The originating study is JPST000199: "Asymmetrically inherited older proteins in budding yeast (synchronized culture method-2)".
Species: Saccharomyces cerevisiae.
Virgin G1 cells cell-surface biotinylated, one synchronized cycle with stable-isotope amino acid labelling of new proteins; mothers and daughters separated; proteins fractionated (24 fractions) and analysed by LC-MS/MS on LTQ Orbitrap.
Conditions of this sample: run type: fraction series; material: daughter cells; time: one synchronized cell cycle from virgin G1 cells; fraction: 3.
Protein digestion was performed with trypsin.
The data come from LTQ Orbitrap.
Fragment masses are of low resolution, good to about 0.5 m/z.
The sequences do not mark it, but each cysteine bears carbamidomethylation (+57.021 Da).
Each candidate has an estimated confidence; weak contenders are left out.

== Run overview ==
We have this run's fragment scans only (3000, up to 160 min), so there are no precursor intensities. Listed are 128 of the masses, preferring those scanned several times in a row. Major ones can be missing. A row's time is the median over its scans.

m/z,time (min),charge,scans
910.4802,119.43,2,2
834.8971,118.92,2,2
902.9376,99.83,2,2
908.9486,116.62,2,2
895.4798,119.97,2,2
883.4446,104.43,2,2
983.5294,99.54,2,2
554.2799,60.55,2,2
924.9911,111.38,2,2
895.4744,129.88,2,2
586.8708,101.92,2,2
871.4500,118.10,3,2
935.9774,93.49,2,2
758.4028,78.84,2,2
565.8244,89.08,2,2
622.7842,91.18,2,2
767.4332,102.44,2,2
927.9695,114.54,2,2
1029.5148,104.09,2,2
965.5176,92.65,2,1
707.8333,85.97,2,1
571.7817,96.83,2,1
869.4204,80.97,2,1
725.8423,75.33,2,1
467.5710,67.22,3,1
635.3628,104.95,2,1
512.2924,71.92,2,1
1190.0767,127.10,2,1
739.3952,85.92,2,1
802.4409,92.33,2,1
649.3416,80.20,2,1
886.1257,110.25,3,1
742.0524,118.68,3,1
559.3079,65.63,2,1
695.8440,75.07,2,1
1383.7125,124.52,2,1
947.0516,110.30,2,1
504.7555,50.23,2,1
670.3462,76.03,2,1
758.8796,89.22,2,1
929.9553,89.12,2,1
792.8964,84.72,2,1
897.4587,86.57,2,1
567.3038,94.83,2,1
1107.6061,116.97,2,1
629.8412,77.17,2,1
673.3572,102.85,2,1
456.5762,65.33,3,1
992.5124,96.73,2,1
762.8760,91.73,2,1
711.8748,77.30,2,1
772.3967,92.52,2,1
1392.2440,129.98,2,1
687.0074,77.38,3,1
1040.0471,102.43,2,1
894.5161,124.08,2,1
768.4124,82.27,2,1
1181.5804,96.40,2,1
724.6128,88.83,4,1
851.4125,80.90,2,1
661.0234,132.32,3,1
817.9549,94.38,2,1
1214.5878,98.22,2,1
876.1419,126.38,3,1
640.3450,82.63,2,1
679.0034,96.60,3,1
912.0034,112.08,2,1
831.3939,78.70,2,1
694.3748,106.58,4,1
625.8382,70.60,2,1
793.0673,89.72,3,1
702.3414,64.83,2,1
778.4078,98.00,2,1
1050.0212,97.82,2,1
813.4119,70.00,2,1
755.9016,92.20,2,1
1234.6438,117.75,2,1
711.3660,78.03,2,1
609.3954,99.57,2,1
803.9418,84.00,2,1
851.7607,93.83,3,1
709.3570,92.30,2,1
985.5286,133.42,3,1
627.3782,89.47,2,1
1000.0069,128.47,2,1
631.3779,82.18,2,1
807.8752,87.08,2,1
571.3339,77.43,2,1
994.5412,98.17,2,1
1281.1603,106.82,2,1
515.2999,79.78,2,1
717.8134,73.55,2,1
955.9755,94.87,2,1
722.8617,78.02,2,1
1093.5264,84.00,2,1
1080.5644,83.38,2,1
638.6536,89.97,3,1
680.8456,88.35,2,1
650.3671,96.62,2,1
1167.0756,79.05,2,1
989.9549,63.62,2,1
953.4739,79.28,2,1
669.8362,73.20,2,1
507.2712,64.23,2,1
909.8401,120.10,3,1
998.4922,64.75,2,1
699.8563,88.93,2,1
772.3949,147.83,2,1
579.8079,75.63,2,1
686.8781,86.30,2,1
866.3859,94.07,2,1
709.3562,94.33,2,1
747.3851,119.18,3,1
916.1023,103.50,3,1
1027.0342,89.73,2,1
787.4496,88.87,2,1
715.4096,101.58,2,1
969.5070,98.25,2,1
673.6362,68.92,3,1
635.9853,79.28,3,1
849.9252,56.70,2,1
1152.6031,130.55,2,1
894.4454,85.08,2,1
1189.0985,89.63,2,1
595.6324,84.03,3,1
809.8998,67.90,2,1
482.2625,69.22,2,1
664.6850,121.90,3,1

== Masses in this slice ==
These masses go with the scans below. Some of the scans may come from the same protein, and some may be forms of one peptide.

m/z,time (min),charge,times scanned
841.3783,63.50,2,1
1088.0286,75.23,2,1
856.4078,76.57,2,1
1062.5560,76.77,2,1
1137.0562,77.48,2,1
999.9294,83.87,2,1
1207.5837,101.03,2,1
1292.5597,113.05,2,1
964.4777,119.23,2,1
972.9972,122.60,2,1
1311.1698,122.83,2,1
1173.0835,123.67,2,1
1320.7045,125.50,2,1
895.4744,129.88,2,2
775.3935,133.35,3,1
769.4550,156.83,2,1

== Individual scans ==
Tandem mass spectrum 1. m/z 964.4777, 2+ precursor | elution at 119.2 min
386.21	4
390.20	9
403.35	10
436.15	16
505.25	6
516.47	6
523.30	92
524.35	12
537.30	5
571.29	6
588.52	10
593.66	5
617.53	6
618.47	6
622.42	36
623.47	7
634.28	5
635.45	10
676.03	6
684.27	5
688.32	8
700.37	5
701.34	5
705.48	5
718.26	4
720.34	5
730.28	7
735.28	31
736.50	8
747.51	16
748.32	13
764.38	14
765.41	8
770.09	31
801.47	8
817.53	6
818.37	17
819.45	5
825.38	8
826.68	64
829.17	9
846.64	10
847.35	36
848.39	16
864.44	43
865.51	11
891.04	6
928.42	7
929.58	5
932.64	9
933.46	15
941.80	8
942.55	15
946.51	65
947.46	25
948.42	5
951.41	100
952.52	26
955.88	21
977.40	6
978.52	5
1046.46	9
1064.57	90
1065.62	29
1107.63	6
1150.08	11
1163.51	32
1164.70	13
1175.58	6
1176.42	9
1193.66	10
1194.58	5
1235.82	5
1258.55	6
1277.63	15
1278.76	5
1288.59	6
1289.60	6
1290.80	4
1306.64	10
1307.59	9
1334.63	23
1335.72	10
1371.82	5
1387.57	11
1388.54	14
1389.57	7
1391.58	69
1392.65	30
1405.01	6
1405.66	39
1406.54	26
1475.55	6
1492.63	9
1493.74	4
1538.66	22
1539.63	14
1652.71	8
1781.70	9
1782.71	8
Candidate sequences:
* FELFGGNVISELVSCEK - confident
Protein: Hsp90 co-chaperone AHA1 (AHA1, Q12449)
Matched peaks: {"436.15": "y3", "523.30": "y4", "622.42": "y5", "735.28": "y6", "951.41": "y8", "1064.57": "y9", "1163.51": "y10", "1277.63": "y11", "1334.63": "y12", "1391.58": "y13", "1538.66": "y14", "770.09": "y14(2+)", "826.68": "y15(2+)", "891.04": "y16(2+)", "390.20": "b3", "537.30": "b4", "977.40": "b9", "1193.66": "b11", "1306.64": "b12", "1405.66": "b13", "1492.63": "b14", "1652.71": "b15", "1781.70": "b16", "505.25": "y4-H2O", "718.26": "y6-NH3", "933.46": "y8-H2O", "747.51": "b7-H2O", "1175.58": "b11-H2O", "1176.42": "b11-NH3", "1288.59": "b12-H2O", "1387.57": "b13-H2O", "1388.54": "b13-NH3", "847.35": "b8-NH3 or y7-NH3", "864.44": "y7 or b8", "1046.46": "b10-H2O or y9-H2O", "524.35": "y4 13C", "623.47": "y5 13C", "952.52": "y8 13C", "1065.62": "y9 13C", "1164.70": "y10 13C", "1194.58": "b11 13C", "1278.76": "y11 13C", "1307.59": "b12 13C", "1335.72": "y12 13C", "1389.57": "b13-NH3 13C", "1392.65": "y13 13C", "1406.54": "b13 13C", "1493.74": "b14 13C", "1539.63": "y14 13C", "1782.71": "b16 13C"}

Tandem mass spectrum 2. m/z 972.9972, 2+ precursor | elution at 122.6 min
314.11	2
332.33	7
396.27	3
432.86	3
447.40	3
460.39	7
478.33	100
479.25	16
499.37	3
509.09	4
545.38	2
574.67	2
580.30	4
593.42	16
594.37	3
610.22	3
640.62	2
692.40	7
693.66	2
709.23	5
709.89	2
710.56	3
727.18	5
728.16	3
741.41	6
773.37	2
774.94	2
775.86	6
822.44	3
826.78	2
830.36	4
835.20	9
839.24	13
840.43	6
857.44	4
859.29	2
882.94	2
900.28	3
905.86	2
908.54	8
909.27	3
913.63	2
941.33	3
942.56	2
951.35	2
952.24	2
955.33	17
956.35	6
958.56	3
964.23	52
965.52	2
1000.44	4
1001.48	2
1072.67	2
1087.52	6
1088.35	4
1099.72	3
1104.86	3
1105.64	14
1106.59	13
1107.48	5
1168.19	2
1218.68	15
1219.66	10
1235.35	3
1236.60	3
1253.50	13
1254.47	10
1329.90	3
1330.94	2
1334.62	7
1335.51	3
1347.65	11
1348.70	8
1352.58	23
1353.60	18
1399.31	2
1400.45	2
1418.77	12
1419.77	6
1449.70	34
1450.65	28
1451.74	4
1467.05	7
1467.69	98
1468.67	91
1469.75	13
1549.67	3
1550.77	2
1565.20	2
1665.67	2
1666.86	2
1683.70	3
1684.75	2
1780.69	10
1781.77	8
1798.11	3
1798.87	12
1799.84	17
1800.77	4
Candidate sequences: no reliable match

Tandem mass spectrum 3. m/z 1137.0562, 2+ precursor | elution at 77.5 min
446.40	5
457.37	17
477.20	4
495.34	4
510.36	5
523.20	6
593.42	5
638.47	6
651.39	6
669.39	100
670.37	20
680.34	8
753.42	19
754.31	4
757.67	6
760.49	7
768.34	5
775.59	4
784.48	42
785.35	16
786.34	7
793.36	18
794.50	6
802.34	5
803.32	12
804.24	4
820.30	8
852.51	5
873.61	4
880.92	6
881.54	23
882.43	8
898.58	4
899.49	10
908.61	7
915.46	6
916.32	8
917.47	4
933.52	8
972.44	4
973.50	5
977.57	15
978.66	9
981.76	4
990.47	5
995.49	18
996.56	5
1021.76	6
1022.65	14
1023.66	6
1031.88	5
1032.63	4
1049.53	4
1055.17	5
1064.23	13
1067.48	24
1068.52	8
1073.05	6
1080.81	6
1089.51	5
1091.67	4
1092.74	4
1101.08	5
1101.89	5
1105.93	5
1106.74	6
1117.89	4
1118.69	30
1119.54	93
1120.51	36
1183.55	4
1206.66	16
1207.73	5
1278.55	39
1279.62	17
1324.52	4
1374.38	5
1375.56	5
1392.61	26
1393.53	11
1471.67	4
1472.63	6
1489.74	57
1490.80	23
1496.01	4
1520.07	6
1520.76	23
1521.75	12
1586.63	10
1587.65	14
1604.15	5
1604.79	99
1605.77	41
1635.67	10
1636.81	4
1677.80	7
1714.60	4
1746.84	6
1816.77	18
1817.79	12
Candidate sequences:
* IPTVVQDKNPNPADDPDFYK - confident
Protein: Carboxypeptidase S (CPS1, P27614)
Matched peaks: {"457.37": "y3", "669.39": "y5", "784.48": "y6", "899.49": "y7", "1067.48": "y9", "1278.55": "y11", "1392.61": "y12", "1520.76": "y13", "1635.67": "y14", "510.36": "b5", "638.47": "b6", "753.42": "b7", "881.54": "b8", "995.49": "b9", "1206.66": "b11", "1489.74": "b14", "1604.79": "b15", "1816.77": "b17", "1064.23": "b19(2+)", "651.39": "y5-H2O", "1049.53": "y9-H2O", "1375.56": "y12-NH3", "1746.84": "y15-NH3", "977.57": "b9-H2O", "1471.67": "b14-H2O", "670.37": "y5 13C", "754.31": "b7 13C", "785.35": "y6 13C", "978.66": "b9-H2O 13C", "996.56": "b9 13C", "1068.52": "y9 13C", "1207.73": "b11 13C", "1279.62": "y11 13C", "1393.53": "y12 13C", "1490.80": "b14 13C", "1521.75": "y13 13C", "1605.77": "b15 13C", "1636.81": "y14 13C", "1817.79": "b17 13C"}

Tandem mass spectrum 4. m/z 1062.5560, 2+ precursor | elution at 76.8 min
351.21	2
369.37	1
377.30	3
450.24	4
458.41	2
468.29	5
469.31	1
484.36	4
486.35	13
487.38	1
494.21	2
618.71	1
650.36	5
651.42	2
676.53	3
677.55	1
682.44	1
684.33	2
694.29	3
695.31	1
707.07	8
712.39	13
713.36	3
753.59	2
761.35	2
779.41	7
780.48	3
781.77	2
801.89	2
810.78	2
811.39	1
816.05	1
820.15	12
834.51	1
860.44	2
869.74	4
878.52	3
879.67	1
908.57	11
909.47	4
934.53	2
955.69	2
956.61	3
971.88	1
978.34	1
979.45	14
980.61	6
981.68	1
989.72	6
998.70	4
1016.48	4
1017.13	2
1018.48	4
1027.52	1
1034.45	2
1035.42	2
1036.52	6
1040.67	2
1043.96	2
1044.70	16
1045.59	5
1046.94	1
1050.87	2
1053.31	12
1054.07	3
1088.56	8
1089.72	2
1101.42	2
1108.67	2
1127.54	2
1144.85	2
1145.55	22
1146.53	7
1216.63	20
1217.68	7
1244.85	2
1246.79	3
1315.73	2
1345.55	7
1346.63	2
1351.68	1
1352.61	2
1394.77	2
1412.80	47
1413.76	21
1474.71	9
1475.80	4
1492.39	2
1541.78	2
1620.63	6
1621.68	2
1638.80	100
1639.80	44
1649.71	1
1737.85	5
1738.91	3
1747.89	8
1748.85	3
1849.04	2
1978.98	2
Candidate sequences:
* KEEVPEPVAGPIVESSVTEK - confident
Protein: Cruciform DNA-recognizing protein 1 (CRP1, P38845)
Matched peaks: {"377.30": "y3", "650.36": "y6", "779.41": "y7", "878.52": "y8", "1088.56": "y10", "1145.55": "y11", "1216.63": "y12", "1412.80": "y14", "707.07": "y14(2+)", "1541.78": "y15", "1638.80": "y16", "820.15": "y16(2+)", "1737.85": "y17", "998.70": "y19(2+)", "486.35": "b4", "712.39": "b6", "908.57": "b8", "979.45": "b9", "1036.52": "b10", "1246.79": "b12", "1474.71": "b14", "1747.89": "b17", "1394.77": "y14-H2O", "1978.98": "y19-NH3", "468.29": "b4-H2O", "694.29": "b6-H2O", "1018.48": "b10-H2O", "684.33": "a6", "1053.31": "prec-H2O(2+)", "487.38": "b4 13C", "651.42": "y6 13C", "713.36": "b6 13C", "780.48": "y7 13C", "879.67": "y8 13C", "909.47": "b8 13C", "980.61": "b9 13C", "1089.72": "y10 13C", "1146.53": "y11 13C", "1217.68": "y12 13C", "1413.76": "y14 13C", "1475.80": "b14 13C", "1639.80": "y16 13C", "1738.91": "y17 13C", "1748.85": "b17 13C"}

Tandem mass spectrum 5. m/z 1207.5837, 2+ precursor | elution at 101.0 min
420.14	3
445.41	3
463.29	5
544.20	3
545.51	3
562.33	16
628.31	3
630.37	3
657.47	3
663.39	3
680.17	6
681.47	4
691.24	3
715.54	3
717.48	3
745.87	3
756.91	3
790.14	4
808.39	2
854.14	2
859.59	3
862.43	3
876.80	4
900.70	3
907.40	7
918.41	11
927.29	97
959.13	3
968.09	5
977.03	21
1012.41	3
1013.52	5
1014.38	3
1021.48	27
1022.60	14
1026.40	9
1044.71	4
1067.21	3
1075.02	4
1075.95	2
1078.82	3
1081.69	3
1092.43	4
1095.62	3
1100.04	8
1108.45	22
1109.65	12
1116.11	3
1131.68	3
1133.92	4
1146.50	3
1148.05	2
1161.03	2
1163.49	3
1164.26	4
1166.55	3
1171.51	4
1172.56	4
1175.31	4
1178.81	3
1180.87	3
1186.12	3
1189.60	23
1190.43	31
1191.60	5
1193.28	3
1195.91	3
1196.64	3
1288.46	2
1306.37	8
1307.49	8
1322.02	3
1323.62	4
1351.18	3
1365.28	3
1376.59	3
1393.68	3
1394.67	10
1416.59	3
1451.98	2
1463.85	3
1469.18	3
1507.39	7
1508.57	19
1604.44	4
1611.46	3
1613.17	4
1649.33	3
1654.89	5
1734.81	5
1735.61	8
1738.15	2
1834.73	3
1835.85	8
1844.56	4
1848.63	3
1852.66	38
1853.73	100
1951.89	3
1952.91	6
Candidate sequences:
* SEFVVPTFGQDVSPMINSTSSGK - confident
Protein: Ribonuclease MRP protein subunit SNM1 (SNM1, P40993)
Matched peaks: {"680.17": "y7", "1021.48": "y10", "1108.45": "y11", "1852.66": "y18", "927.29": "y18(2+)", "1951.89": "y19", "1026.40": "y20(2+)", "1100.04": "y21(2+)", "463.29": "b4", "562.33": "b5", "1092.43": "b10", "1393.68": "b13", "1734.81": "b16", "1834.73": "y18-H2O", "1835.85": "y18-NH3", "544.20": "b5-H2O", "1288.46": "b12-H2O", "1376.59": "b13-NH3", "918.41": "y18-H2O(2+) or y18-NH3(2+)", "1189.60": "b11-H2O or y12-H2O", "1190.43": "b11-NH3 or y12-NH3", "1022.60": "y10 13C"}

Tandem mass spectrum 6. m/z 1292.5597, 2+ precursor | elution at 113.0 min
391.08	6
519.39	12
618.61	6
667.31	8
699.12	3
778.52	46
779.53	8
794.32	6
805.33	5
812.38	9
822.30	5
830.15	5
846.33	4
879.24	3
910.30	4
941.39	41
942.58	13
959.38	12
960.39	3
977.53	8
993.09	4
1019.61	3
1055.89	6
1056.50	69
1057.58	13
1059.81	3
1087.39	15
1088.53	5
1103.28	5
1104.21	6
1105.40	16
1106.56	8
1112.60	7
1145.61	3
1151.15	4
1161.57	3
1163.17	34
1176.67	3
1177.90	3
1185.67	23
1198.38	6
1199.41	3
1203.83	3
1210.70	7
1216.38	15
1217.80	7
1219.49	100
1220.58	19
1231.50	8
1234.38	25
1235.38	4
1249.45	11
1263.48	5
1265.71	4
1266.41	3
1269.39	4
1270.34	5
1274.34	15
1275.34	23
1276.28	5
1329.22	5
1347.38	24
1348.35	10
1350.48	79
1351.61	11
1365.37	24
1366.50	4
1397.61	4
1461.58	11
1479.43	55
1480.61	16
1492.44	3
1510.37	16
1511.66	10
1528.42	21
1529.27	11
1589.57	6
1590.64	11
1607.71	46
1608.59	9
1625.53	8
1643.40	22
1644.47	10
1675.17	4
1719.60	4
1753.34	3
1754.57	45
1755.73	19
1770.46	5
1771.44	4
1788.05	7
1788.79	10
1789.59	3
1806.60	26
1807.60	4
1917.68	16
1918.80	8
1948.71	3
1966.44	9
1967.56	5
Candidate sequences:
* ITYSSDYFQEMYDYCVQMIK - confident
Protein: Glutamate--tRNA ligase, cytoplasmic (GUS1, P46655)
Matched peaks: {"391.08": "y3", "519.39": "y4", "778.52": "y6", "941.39": "y7", "1056.50": "y8", "1219.49": "y9", "1350.48": "y10", "1479.43": "y11", "1607.71": "y12", "1754.57": "y13", "1917.68": "y14", "1185.67": "y18(2+)", "667.31": "b6", "830.15": "b7", "977.53": "b8", "1105.40": "b9", "1234.38": "b10", "1365.37": "b11", "1528.42": "b12", "1643.40": "b13", "1806.60": "b14", "1966.44": "b15", "1461.58": "y11-H2O", "1589.57": "y12-H2O", "1590.64": "y12-NH3", "812.38": "b7-H2O", "1087.39": "b9-H2O", "1216.38": "b10-H2O", "1347.38": "b11-H2O", "1510.37": "b12-H2O", "1625.53": "b13-H2O", "1788.79": "b14-H2O", "1948.71": "b15-H2O", "959.38": "b8-H2O or y14(2+)", "779.53": "y6 13C", "942.58": "y7 13C", "1057.58": "y8 13C", "1106.56": "b9 13C", "1220.58": "y9 13C", "1235.38": "b10 13C", "1348.35": "b11-H2O 13C", "1351.61": "y10 13C", "1366.50": "b11 13C", "1480.61": "y11 13C", "1529.27": "b12 13C", "1608.59": "y12 13C", "1644.47": "b13 13C", "1755.73": "y13 13C", "1807.60": "b14 13C", "1918.80": "y14 13C", "1967.56": "b15 13C"}

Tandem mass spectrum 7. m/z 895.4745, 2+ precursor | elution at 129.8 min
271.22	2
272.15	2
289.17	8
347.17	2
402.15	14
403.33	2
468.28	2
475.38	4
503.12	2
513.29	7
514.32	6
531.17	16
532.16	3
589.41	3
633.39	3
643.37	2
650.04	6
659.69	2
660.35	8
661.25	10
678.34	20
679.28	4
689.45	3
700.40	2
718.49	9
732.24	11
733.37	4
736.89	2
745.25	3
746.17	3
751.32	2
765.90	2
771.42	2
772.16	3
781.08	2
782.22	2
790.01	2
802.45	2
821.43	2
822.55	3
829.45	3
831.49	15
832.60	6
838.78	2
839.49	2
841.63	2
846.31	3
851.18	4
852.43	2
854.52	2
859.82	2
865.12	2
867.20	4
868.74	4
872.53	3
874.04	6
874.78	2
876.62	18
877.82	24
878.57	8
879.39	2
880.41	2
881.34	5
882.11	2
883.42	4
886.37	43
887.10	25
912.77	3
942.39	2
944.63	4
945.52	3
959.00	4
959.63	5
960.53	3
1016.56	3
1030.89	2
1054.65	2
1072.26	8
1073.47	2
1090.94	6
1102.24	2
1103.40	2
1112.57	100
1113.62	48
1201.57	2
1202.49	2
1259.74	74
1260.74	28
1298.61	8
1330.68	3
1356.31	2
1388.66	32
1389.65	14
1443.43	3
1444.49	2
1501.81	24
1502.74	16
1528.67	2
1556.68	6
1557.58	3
Candidate sequences:
* CQLEFPAILEELLSK - confident
Protein: tRNA (32-2'-O)-methyltransferase regulator TRM732 (TRM732, Q03496)
Matched peaks: {"347.17": "y3", "589.41": "y5", "718.49": "y6", "831.49": "y7", "944.63": "y8", "1112.57": "y10", "1259.74": "y11", "1388.66": "y12", "1501.81": "y13", "289.17": "b2", "402.15": "b3", "531.17": "b4", "678.34": "b5", "846.31": "b7", "959.63": "b8", "1072.26": "b9", "1201.57": "b10", "1330.68": "b11", "1556.68": "b13", "700.40": "y6-H2O", "272.15": "b2-NH3", "513.29": "b4-H2O", "660.35": "b5-H2O", "661.25": "b5-NH3", "829.45": "b7-NH3", "942.39": "b8-NH3", "1054.65": "b9-H2O", "503.12": "a4", "886.37": "prec-H2O(2+)", "403.33": "b3 13C", "532.16": "b4 13C", "679.28": "b5 13C", "832.60": "y7 13C", "960.53": "b8 13C", "1113.62": "y10 13C", "1260.74": "y11 13C", "1389.65": "y12 13C", "1502.74": "y13 13C", "1557.58": "b13 13C"}

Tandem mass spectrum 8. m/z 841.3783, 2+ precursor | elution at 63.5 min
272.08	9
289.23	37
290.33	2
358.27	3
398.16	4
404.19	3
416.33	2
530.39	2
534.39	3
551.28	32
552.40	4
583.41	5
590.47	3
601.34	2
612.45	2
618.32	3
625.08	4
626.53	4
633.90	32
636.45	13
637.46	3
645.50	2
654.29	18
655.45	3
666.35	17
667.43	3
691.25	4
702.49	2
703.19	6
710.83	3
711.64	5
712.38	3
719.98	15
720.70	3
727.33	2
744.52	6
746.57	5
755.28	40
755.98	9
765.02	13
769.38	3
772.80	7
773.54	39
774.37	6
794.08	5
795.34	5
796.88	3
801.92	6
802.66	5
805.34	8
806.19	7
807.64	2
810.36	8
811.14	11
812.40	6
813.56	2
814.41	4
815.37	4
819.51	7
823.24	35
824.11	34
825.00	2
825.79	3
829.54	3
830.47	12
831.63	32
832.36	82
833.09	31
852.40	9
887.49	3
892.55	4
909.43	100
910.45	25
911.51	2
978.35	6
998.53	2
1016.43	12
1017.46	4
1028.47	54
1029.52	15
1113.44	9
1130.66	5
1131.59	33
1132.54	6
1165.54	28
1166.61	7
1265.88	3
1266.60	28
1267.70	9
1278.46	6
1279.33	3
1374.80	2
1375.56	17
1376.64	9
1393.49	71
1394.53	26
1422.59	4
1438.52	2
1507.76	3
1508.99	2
Candidate sequences:
* NSSGDNAGFEWWRR - likely
Protein: Mitochondrial inner membrane protease ATP23 (ATP23, P53722), if the peptide is right
Matched peaks: {"1393.49": "y11", "289.23": "b3", "1165.54": "b11", "1507.76": "b13", "814.41": "y5-H2O", "1375.56": "y11-H2O", "272.08": "b3-NH3", "1166.61": "b11 13C", "1376.64": "y11-H2O 13C", "1394.53": "y11 13C"}

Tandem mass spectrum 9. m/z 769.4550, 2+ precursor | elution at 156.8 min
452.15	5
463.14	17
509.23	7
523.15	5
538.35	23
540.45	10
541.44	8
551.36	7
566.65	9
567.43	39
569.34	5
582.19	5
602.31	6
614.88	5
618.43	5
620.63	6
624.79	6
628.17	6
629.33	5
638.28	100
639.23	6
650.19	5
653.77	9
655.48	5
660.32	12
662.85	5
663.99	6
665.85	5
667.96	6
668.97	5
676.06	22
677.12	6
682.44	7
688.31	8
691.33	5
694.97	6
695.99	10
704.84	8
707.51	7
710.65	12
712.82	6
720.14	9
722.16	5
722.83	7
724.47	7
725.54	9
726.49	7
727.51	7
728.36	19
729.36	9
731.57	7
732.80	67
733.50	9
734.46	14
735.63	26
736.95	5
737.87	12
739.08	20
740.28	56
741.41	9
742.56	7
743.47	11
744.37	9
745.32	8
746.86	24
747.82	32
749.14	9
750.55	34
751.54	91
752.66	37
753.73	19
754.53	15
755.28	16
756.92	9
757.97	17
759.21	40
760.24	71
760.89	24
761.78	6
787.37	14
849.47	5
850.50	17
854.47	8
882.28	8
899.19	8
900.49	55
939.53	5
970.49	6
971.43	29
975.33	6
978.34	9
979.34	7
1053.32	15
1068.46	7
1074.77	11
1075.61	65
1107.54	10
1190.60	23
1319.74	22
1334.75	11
Candidate sequences: unassigned

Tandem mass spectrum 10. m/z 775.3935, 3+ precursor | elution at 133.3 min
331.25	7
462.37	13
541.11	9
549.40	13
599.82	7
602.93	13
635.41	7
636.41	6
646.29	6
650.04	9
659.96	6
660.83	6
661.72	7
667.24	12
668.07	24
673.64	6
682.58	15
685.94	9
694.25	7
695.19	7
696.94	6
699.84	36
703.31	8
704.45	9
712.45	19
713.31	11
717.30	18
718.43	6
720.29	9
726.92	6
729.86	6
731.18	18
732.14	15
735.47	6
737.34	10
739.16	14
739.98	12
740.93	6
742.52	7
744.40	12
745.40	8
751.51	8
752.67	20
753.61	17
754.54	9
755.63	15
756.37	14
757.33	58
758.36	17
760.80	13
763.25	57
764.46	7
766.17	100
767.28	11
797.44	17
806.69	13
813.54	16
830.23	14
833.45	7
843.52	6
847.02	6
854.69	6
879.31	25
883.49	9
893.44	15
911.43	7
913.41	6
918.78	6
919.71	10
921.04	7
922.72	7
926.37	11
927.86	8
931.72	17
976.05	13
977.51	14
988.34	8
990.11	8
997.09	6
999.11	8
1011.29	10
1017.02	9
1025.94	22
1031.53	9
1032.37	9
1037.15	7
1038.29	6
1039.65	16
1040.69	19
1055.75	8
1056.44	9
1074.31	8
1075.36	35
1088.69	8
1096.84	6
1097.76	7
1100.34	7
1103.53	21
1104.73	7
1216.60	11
Candidate sequences:
* ELLEEVCQVAQVLTYSMGVR - probable
Protein: Acetyl-coenzyme A synthetase 1 (ACS1, Q01574)
Matched peaks: {"331.25": "y3", "462.37": "y4", "549.40": "y5", "712.45": "y6", "813.54": "y7", "806.69": "y14(2+)", "699.84": "b12(2+)", "1075.36": "b19(2+)", "713.31": "y6 13C"}

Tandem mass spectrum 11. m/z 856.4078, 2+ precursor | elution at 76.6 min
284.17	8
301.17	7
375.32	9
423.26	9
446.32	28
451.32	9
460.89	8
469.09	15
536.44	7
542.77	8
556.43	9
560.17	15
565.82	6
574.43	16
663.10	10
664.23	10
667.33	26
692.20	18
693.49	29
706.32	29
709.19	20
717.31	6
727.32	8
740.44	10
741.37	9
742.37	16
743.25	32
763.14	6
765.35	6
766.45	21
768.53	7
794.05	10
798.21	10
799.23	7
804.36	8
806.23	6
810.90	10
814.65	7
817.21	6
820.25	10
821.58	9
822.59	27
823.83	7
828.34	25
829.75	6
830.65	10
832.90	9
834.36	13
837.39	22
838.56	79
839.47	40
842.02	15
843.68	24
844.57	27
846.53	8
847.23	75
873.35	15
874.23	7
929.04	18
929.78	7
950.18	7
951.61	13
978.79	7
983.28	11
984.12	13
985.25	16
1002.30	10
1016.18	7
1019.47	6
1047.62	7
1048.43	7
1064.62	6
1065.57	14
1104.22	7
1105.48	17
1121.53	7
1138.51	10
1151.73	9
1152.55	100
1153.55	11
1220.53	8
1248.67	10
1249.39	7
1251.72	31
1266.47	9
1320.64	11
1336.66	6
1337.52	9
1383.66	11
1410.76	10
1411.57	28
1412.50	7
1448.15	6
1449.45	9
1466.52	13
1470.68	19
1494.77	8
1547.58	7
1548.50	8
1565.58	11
Candidate sequences:
* WNCVSNEELQAEVK(+6) - confident
Protein: Nuclear migration protein NUM1 (NUM1, Q00402)
Matched peaks: {"693.49": "y6", "822.59": "y7", "951.61": "y8", "1065.57": "y9", "1152.55": "y10", "1251.72": "y11", "1411.57": "y12", "301.17": "b2", "560.17": "b4", "1019.47": "b8", "1047.62": "y9-H2O", "284.17": "b2-NH3", "743.25": "b6-H2O", "873.35": "b7-NH3", "847.23": "prec-H2O(2+)", "874.23": "b7-NH3 13C", "1153.55": "y10 13C", "1412.50": "y12 13C"}

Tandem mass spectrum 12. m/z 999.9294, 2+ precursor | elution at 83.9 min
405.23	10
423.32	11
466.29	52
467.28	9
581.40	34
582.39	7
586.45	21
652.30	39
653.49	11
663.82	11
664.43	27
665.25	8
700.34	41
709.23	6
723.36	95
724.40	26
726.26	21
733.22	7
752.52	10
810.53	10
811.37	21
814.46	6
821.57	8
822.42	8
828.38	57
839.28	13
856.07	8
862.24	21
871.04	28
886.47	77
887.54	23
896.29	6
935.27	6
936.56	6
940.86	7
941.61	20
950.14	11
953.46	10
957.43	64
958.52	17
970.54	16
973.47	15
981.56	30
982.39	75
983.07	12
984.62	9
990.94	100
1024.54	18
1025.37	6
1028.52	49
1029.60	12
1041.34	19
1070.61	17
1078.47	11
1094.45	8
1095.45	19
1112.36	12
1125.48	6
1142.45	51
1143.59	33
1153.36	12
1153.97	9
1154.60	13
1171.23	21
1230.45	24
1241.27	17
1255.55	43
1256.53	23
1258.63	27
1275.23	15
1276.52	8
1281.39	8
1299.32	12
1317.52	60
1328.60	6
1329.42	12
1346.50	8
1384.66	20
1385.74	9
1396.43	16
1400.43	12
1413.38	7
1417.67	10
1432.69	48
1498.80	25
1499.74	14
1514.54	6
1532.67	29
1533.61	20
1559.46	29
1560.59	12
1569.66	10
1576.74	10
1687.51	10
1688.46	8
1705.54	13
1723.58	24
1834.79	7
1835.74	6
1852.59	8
Candidate sequences:
* QFYQDSCEIQNYEFK - confident
Protein: Acyl-protein thioesterase 1 (YLR118C, Q12354)
Matched peaks: {"423.32": "y3", "586.45": "y4", "700.34": "y5", "828.38": "y6", "941.61": "y7", "1070.61": "y8", "1230.45": "y9", "1317.52": "y10", "1432.69": "y11", "1723.58": "y13", "1413.38": "b11", "1576.74": "b12", "1705.54": "b13", "405.23": "y3-H2O", "811.37": "y6-NH3", "1041.34": "b8-NH3", "1153.36": "b9-H2O", "1281.39": "b10-H2O", "1834.79": "b14-H2O", "990.94": "prec-H2O(2+)"}

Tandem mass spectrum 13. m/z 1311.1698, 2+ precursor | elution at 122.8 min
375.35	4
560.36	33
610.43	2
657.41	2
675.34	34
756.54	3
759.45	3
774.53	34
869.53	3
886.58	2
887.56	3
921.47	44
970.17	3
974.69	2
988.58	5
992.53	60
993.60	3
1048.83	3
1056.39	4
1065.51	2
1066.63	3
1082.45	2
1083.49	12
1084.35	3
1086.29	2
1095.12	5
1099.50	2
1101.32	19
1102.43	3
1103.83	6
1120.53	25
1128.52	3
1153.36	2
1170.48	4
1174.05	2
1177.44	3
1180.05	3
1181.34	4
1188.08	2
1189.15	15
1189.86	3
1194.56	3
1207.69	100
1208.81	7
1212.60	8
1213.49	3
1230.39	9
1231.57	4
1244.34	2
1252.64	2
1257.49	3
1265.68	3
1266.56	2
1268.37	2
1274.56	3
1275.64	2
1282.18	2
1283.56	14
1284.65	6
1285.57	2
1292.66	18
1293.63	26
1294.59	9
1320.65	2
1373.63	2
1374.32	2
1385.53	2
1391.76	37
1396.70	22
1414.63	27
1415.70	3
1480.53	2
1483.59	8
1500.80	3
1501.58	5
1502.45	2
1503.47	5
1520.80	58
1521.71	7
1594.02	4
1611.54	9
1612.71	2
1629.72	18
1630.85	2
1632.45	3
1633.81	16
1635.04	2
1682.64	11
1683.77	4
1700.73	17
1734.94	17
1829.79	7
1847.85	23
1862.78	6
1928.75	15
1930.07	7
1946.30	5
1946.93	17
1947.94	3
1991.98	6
Candidate sequences:
* MLGLSQEQTIEALSQAFVDGQSLR - confident
Protein: Probable 2-methylcitrate dehydratase (PDH1, Q12428)
Matched peaks: {"375.35": "y3", "560.36": "y5", "675.34": "y6", "774.53": "y7", "921.47": "y8", "992.53": "y9", "1120.53": "y10", "1207.69": "y11", "1320.65": "y12", "1391.76": "y13", "1520.80": "y14", "1633.81": "y15", "1734.94": "y16", "1991.98": "y18", "1189.15": "y22(2+)", "759.45": "b7", "887.56": "b8", "988.58": "b9", "1101.32": "b10", "1230.39": "b11", "1414.63": "b13", "1501.58": "b14", "1629.72": "b15", "1700.73": "b16", "1847.85": "b17", "1946.93": "b18", "657.41": "y6-H2O", "756.54": "y7-H2O", "1373.63": "y13-H2O", "869.53": "b8-H2O", "1083.49": "b10-H2O", "1212.60": "b11-H2O", "1283.56": "b12-H2O", "1396.70": "b13-H2O", "1483.59": "b14-H2O", "1682.64": "b16-H2O", "1829.79": "b17-H2O", "1930.07": "b18-NH3", "993.60": "y9 13C", "1084.35": "b10-H2O 13C", "1102.43": "b10 13C", "1208.81": "y11 13C", "1231.57": "b11 13C", "1415.70": "b13 13C", "1502.45": "b14 13C", "1521.71": "y14 13C", "1630.85": "b15 13C", "1947.94": "b18 13C"}

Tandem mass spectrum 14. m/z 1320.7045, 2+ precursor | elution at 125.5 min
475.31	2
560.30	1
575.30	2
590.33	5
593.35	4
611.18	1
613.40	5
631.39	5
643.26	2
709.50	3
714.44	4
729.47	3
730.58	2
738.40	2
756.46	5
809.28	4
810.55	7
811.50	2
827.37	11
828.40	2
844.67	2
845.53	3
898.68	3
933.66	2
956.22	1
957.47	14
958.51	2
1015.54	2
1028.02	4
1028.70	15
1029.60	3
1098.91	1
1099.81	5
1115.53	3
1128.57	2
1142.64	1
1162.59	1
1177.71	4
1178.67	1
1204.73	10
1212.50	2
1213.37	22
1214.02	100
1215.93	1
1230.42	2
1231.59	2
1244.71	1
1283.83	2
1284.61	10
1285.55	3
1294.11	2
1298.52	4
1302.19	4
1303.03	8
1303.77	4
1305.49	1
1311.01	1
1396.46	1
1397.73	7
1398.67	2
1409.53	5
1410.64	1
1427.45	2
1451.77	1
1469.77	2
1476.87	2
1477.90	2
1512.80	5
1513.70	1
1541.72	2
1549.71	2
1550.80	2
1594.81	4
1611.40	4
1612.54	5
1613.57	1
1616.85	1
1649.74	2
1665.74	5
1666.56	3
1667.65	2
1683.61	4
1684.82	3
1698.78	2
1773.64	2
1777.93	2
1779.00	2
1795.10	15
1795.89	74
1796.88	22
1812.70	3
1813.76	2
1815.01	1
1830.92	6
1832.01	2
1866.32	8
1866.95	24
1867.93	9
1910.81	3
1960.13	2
Candidate sequences:
* TIPVSIYAPWDIANAAFTLDTVQK(+6) - confident
Protein: Protein TMA108 (TMA108, P40462)
Matched peaks: {"709.50": "y6", "810.55": "y7", "957.47": "y8", "1028.70": "y9", "1099.81": "y10", "1284.61": "y12", "1397.73": "y13", "1512.80": "y14", "1795.89": "y16", "898.68": "y16(2+)", "1866.95": "y17", "1115.53": "y20(2+)", "1214.02": "y22(2+)", "845.53": "b8", "1541.72": "b14", "1830.92": "b17", "1777.93": "y16-H2O", "1204.73": "y22-H2O(2+)", "593.35": "b6-H2O", "756.46": "b7-H2O", "827.37": "b8-H2O", "1594.81": "b15-H2O", "1665.74": "b16-H2O", "811.50": "y7 13C", "828.40": "b8-H2O 13C", "958.51": "y8 13C", "1029.60": "y9 13C", "1285.55": "y12 13C", "1398.67": "y13 13C", "1513.70": "y14 13C", "1666.56": "b16-H2O 13C", "1779.00": "y16-H2O 13C", "1796.88": "y16 13C", "1832.01": "b17 13C", "1867.93": "y17 13C"}

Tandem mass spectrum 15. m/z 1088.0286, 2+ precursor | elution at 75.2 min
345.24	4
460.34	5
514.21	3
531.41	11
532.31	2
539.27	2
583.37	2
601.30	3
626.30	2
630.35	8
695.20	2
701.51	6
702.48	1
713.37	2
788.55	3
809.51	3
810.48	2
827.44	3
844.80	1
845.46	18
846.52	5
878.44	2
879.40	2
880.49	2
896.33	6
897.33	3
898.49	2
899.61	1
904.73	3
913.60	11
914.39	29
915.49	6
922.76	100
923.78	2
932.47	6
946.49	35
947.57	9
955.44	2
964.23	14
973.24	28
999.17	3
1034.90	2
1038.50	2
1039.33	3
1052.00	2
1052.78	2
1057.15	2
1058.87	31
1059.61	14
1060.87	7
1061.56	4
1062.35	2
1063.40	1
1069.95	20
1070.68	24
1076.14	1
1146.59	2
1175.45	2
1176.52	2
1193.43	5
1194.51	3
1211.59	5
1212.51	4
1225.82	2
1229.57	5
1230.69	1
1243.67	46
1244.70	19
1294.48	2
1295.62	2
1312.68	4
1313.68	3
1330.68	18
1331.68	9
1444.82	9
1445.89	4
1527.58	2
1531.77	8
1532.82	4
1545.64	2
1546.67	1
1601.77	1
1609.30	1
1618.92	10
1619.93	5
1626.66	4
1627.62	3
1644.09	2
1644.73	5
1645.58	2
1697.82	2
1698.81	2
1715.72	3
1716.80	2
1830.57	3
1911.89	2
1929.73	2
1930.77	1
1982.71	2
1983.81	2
Candidate sequences:
* ETTPQSSNSPSITGSAVADVAR - confident
Protein: Auxilin-like clathrin uncoating factor SWA2 (SWA2, Q06677)
Matched peaks: {"345.24": "y3", "460.34": "y4", "531.41": "y5", "630.35": "y6", "701.51": "y7", "788.55": "y8", "946.49": "y10", "1059.61": "y11", "1243.67": "y13", "1444.82": "y15", "1531.77": "y16", "1618.92": "y17", "922.76": "y19(2+)", "973.24": "y20(2+)", "932.47": "b9", "1229.57": "b12", "1644.73": "b17", "1715.72": "b18", "514.21": "y5-NH3", "913.60": "y19-H2O(2+)", "964.23": "y20-H2O(2+)", "713.37": "b7-H2O", "914.39": "b9-H2O", "1211.59": "b12-H2O", "1626.66": "b17-H2O", "1697.82": "b18-H2O", "1911.89": "b20-H2O", "845.46": "y9 or b8", "1330.68": "b13 or y14", "532.31": "y5 13C", "702.48": "y7 13C", "947.57": "y10 13C", "1230.69": "b12 13C", "1244.70": "y13 13C", "1445.89": "y15 13C", "1532.82": "y16 13C", "1619.93": "y17 13C", "1627.62": "b17-H2O 13C", "1645.58": "b17 13C", "1716.80": "b18 13C"}

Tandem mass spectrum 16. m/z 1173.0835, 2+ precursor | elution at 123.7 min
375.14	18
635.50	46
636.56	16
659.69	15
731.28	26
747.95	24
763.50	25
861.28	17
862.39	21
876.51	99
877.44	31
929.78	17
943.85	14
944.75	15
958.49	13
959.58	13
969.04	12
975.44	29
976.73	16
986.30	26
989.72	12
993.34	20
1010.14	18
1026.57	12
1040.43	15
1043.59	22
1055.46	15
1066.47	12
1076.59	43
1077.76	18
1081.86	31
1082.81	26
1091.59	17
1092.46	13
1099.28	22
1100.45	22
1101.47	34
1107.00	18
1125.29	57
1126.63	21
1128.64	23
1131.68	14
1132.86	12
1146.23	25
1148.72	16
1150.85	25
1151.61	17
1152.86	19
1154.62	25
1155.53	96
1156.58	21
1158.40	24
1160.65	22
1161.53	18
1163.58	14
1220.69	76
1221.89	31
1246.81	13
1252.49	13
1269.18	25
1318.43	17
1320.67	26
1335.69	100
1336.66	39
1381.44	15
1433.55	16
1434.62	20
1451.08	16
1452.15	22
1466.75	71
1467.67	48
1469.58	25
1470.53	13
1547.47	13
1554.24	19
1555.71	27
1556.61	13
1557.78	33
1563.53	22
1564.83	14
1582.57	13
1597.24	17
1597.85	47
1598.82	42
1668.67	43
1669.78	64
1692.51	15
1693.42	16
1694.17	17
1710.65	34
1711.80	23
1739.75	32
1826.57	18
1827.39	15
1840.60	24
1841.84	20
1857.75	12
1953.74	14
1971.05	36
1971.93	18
Candidate sequences:
* FLGNSSAAMMDGSTVLQFLDIK - confident
Protein: Oxysterol-binding protein homolog 6 (OSH6, Q02201)
Matched peaks: {"375.14": "y3", "635.50": "y5", "763.50": "y6", "876.51": "y7", "975.44": "y8", "1076.59": "y9", "1163.58": "y10", "1220.69": "y11", "1335.69": "y12", "1466.75": "y13", "1597.85": "y14", "1668.67": "y15", "1739.75": "y16", "1125.29": "b11", "1469.58": "b15", "1582.57": "b16", "1710.65": "b17", "1857.75": "b18", "1971.05": "b19", "958.49": "y8-NH3", "731.28": "b8-NH3", "861.28": "b9-H2O", "862.39": "b9-NH3", "993.34": "b10-NH3", "1252.49": "b13-NH3", "1564.83": "b16-H2O", "636.56": "y5 13C", "877.44": "y7 13C", "1077.76": "y9 13C", "1221.89": "y11 13C", "1336.66": "y12 13C", "1467.67": "y13 13C", "1470.53": "b15 13C", "1598.82": "y14 13C", "1711.80": "b17 13C", "1971.93": "b19 13C"}

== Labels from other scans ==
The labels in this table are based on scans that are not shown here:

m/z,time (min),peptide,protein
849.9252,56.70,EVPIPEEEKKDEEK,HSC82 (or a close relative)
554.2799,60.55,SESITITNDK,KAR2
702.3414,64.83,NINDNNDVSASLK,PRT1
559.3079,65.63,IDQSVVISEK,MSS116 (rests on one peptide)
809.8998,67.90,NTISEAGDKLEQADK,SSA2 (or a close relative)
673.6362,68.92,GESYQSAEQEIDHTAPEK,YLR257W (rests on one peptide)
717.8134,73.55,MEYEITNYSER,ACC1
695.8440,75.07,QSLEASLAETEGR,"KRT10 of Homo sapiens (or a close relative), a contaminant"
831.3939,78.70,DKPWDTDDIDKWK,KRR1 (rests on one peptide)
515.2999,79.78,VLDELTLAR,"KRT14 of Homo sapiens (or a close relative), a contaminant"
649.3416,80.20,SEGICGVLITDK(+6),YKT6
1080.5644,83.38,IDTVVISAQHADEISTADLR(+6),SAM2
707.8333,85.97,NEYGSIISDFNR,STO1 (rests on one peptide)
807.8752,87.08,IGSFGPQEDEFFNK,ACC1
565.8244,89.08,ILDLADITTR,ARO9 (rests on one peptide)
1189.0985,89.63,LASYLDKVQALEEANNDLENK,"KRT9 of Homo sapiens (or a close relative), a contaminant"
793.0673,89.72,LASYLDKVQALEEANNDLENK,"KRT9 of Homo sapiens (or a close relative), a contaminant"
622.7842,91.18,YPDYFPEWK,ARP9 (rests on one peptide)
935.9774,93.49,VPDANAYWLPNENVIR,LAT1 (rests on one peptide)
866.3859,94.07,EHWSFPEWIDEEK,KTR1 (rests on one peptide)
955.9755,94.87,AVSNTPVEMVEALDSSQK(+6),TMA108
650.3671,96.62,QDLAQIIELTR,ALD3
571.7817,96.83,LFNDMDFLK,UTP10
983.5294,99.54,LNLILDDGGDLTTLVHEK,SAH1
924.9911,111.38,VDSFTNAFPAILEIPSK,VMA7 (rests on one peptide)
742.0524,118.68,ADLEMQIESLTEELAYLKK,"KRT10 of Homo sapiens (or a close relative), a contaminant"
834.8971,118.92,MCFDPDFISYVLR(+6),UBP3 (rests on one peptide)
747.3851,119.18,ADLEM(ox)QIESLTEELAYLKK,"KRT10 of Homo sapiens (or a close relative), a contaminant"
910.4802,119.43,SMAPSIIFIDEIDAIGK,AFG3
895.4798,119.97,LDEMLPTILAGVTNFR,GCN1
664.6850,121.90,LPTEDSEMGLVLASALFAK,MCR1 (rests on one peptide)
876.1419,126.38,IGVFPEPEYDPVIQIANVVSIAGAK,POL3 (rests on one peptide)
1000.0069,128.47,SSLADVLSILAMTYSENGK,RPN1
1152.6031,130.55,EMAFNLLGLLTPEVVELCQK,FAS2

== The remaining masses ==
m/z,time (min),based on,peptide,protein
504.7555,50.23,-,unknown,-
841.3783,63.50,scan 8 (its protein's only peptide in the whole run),NSSGDNAGFEWWRR (uncertain),"ATP23, if the peptide is right (rests on one peptide)"
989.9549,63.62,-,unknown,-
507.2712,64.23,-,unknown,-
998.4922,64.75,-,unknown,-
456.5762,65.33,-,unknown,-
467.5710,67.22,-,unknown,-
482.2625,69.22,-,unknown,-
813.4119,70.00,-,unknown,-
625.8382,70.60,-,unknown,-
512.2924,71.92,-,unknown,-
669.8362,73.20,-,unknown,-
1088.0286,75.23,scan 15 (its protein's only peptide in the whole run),ETTPQSSNSPSITGSAVADVAR,SWA2 (rests on one peptide)
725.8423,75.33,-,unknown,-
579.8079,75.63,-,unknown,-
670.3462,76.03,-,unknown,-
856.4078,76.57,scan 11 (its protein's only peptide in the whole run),WNCVSNEELQAEVK(+6),NUM1 (rests on one peptide)
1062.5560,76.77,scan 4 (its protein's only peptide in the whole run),KEEVPEPVAGPIVESSVTEK,CRP1 (rests on one peptide)
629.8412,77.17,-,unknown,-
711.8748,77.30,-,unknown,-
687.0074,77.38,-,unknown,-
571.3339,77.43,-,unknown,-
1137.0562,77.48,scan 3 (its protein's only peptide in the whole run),IPTVVQDKNPNPADDPDFYK,CPS1 (rests on one peptide)
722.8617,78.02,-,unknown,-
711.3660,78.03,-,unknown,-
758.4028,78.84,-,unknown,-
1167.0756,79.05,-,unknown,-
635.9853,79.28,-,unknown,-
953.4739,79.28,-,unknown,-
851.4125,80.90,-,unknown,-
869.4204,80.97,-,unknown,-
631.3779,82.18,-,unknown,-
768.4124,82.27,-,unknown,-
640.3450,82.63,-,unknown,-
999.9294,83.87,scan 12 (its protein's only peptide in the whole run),QFYQDSCEIQNYEFK,YLR118C (rests on one peptide)
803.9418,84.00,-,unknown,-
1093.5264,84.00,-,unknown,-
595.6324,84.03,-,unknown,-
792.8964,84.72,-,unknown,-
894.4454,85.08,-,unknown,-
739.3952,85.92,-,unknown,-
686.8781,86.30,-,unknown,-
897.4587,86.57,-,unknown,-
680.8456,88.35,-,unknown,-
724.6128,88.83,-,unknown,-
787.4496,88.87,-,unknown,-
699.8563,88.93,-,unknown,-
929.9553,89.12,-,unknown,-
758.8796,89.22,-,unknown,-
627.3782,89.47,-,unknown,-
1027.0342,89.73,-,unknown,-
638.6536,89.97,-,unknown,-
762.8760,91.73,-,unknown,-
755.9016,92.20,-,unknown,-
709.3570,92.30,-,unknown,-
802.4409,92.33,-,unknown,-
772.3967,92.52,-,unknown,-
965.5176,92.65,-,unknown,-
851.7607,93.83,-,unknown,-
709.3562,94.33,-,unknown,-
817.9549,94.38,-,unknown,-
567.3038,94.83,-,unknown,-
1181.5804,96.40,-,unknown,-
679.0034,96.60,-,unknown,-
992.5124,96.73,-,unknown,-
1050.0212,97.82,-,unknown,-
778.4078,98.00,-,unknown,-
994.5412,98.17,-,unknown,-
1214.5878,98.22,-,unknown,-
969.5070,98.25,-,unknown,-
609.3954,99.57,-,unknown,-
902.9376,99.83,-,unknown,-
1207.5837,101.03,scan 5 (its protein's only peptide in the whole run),SEFVVPTFGQDVSPMINSTSSGK,SNM1 (rests on one peptide)
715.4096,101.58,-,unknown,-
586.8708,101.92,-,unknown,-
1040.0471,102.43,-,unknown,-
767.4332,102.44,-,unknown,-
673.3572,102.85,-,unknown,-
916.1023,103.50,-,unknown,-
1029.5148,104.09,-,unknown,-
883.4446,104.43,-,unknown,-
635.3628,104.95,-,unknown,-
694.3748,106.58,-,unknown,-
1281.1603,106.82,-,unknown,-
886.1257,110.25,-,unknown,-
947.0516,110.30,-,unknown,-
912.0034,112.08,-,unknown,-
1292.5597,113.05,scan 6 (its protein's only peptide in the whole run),ITYSSDYFQEMYDYCVQMIK,GUS1 (rests on one peptide)
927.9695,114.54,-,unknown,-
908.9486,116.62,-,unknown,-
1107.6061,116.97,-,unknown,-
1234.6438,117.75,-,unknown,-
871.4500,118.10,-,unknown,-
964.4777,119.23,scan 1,FELFGGNVISELVSCEK,AHA1
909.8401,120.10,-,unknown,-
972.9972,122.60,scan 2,unknown,-
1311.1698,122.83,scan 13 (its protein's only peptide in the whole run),MLGLSQEQTIEALSQAFVDGQSLR,PDH1 (rests on one peptide)
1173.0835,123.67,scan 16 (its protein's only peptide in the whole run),FLGNSSAAMMDGSTVLQFLDIK,OSH6 (rests on one peptide)
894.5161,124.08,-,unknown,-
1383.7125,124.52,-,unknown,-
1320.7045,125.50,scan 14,TIPVSIYAPWDIANAAFTLDTVQK(+6),TMA108
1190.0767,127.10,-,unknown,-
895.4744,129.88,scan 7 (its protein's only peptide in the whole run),CQLEFPAILEELLSK,TRM732 (rests on one peptide)
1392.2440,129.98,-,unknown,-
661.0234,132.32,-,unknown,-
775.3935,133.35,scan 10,ELLEEVCQVAQVLTYSMGVR,ACS1
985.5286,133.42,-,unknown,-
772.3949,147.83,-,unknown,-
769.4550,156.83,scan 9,unknown,-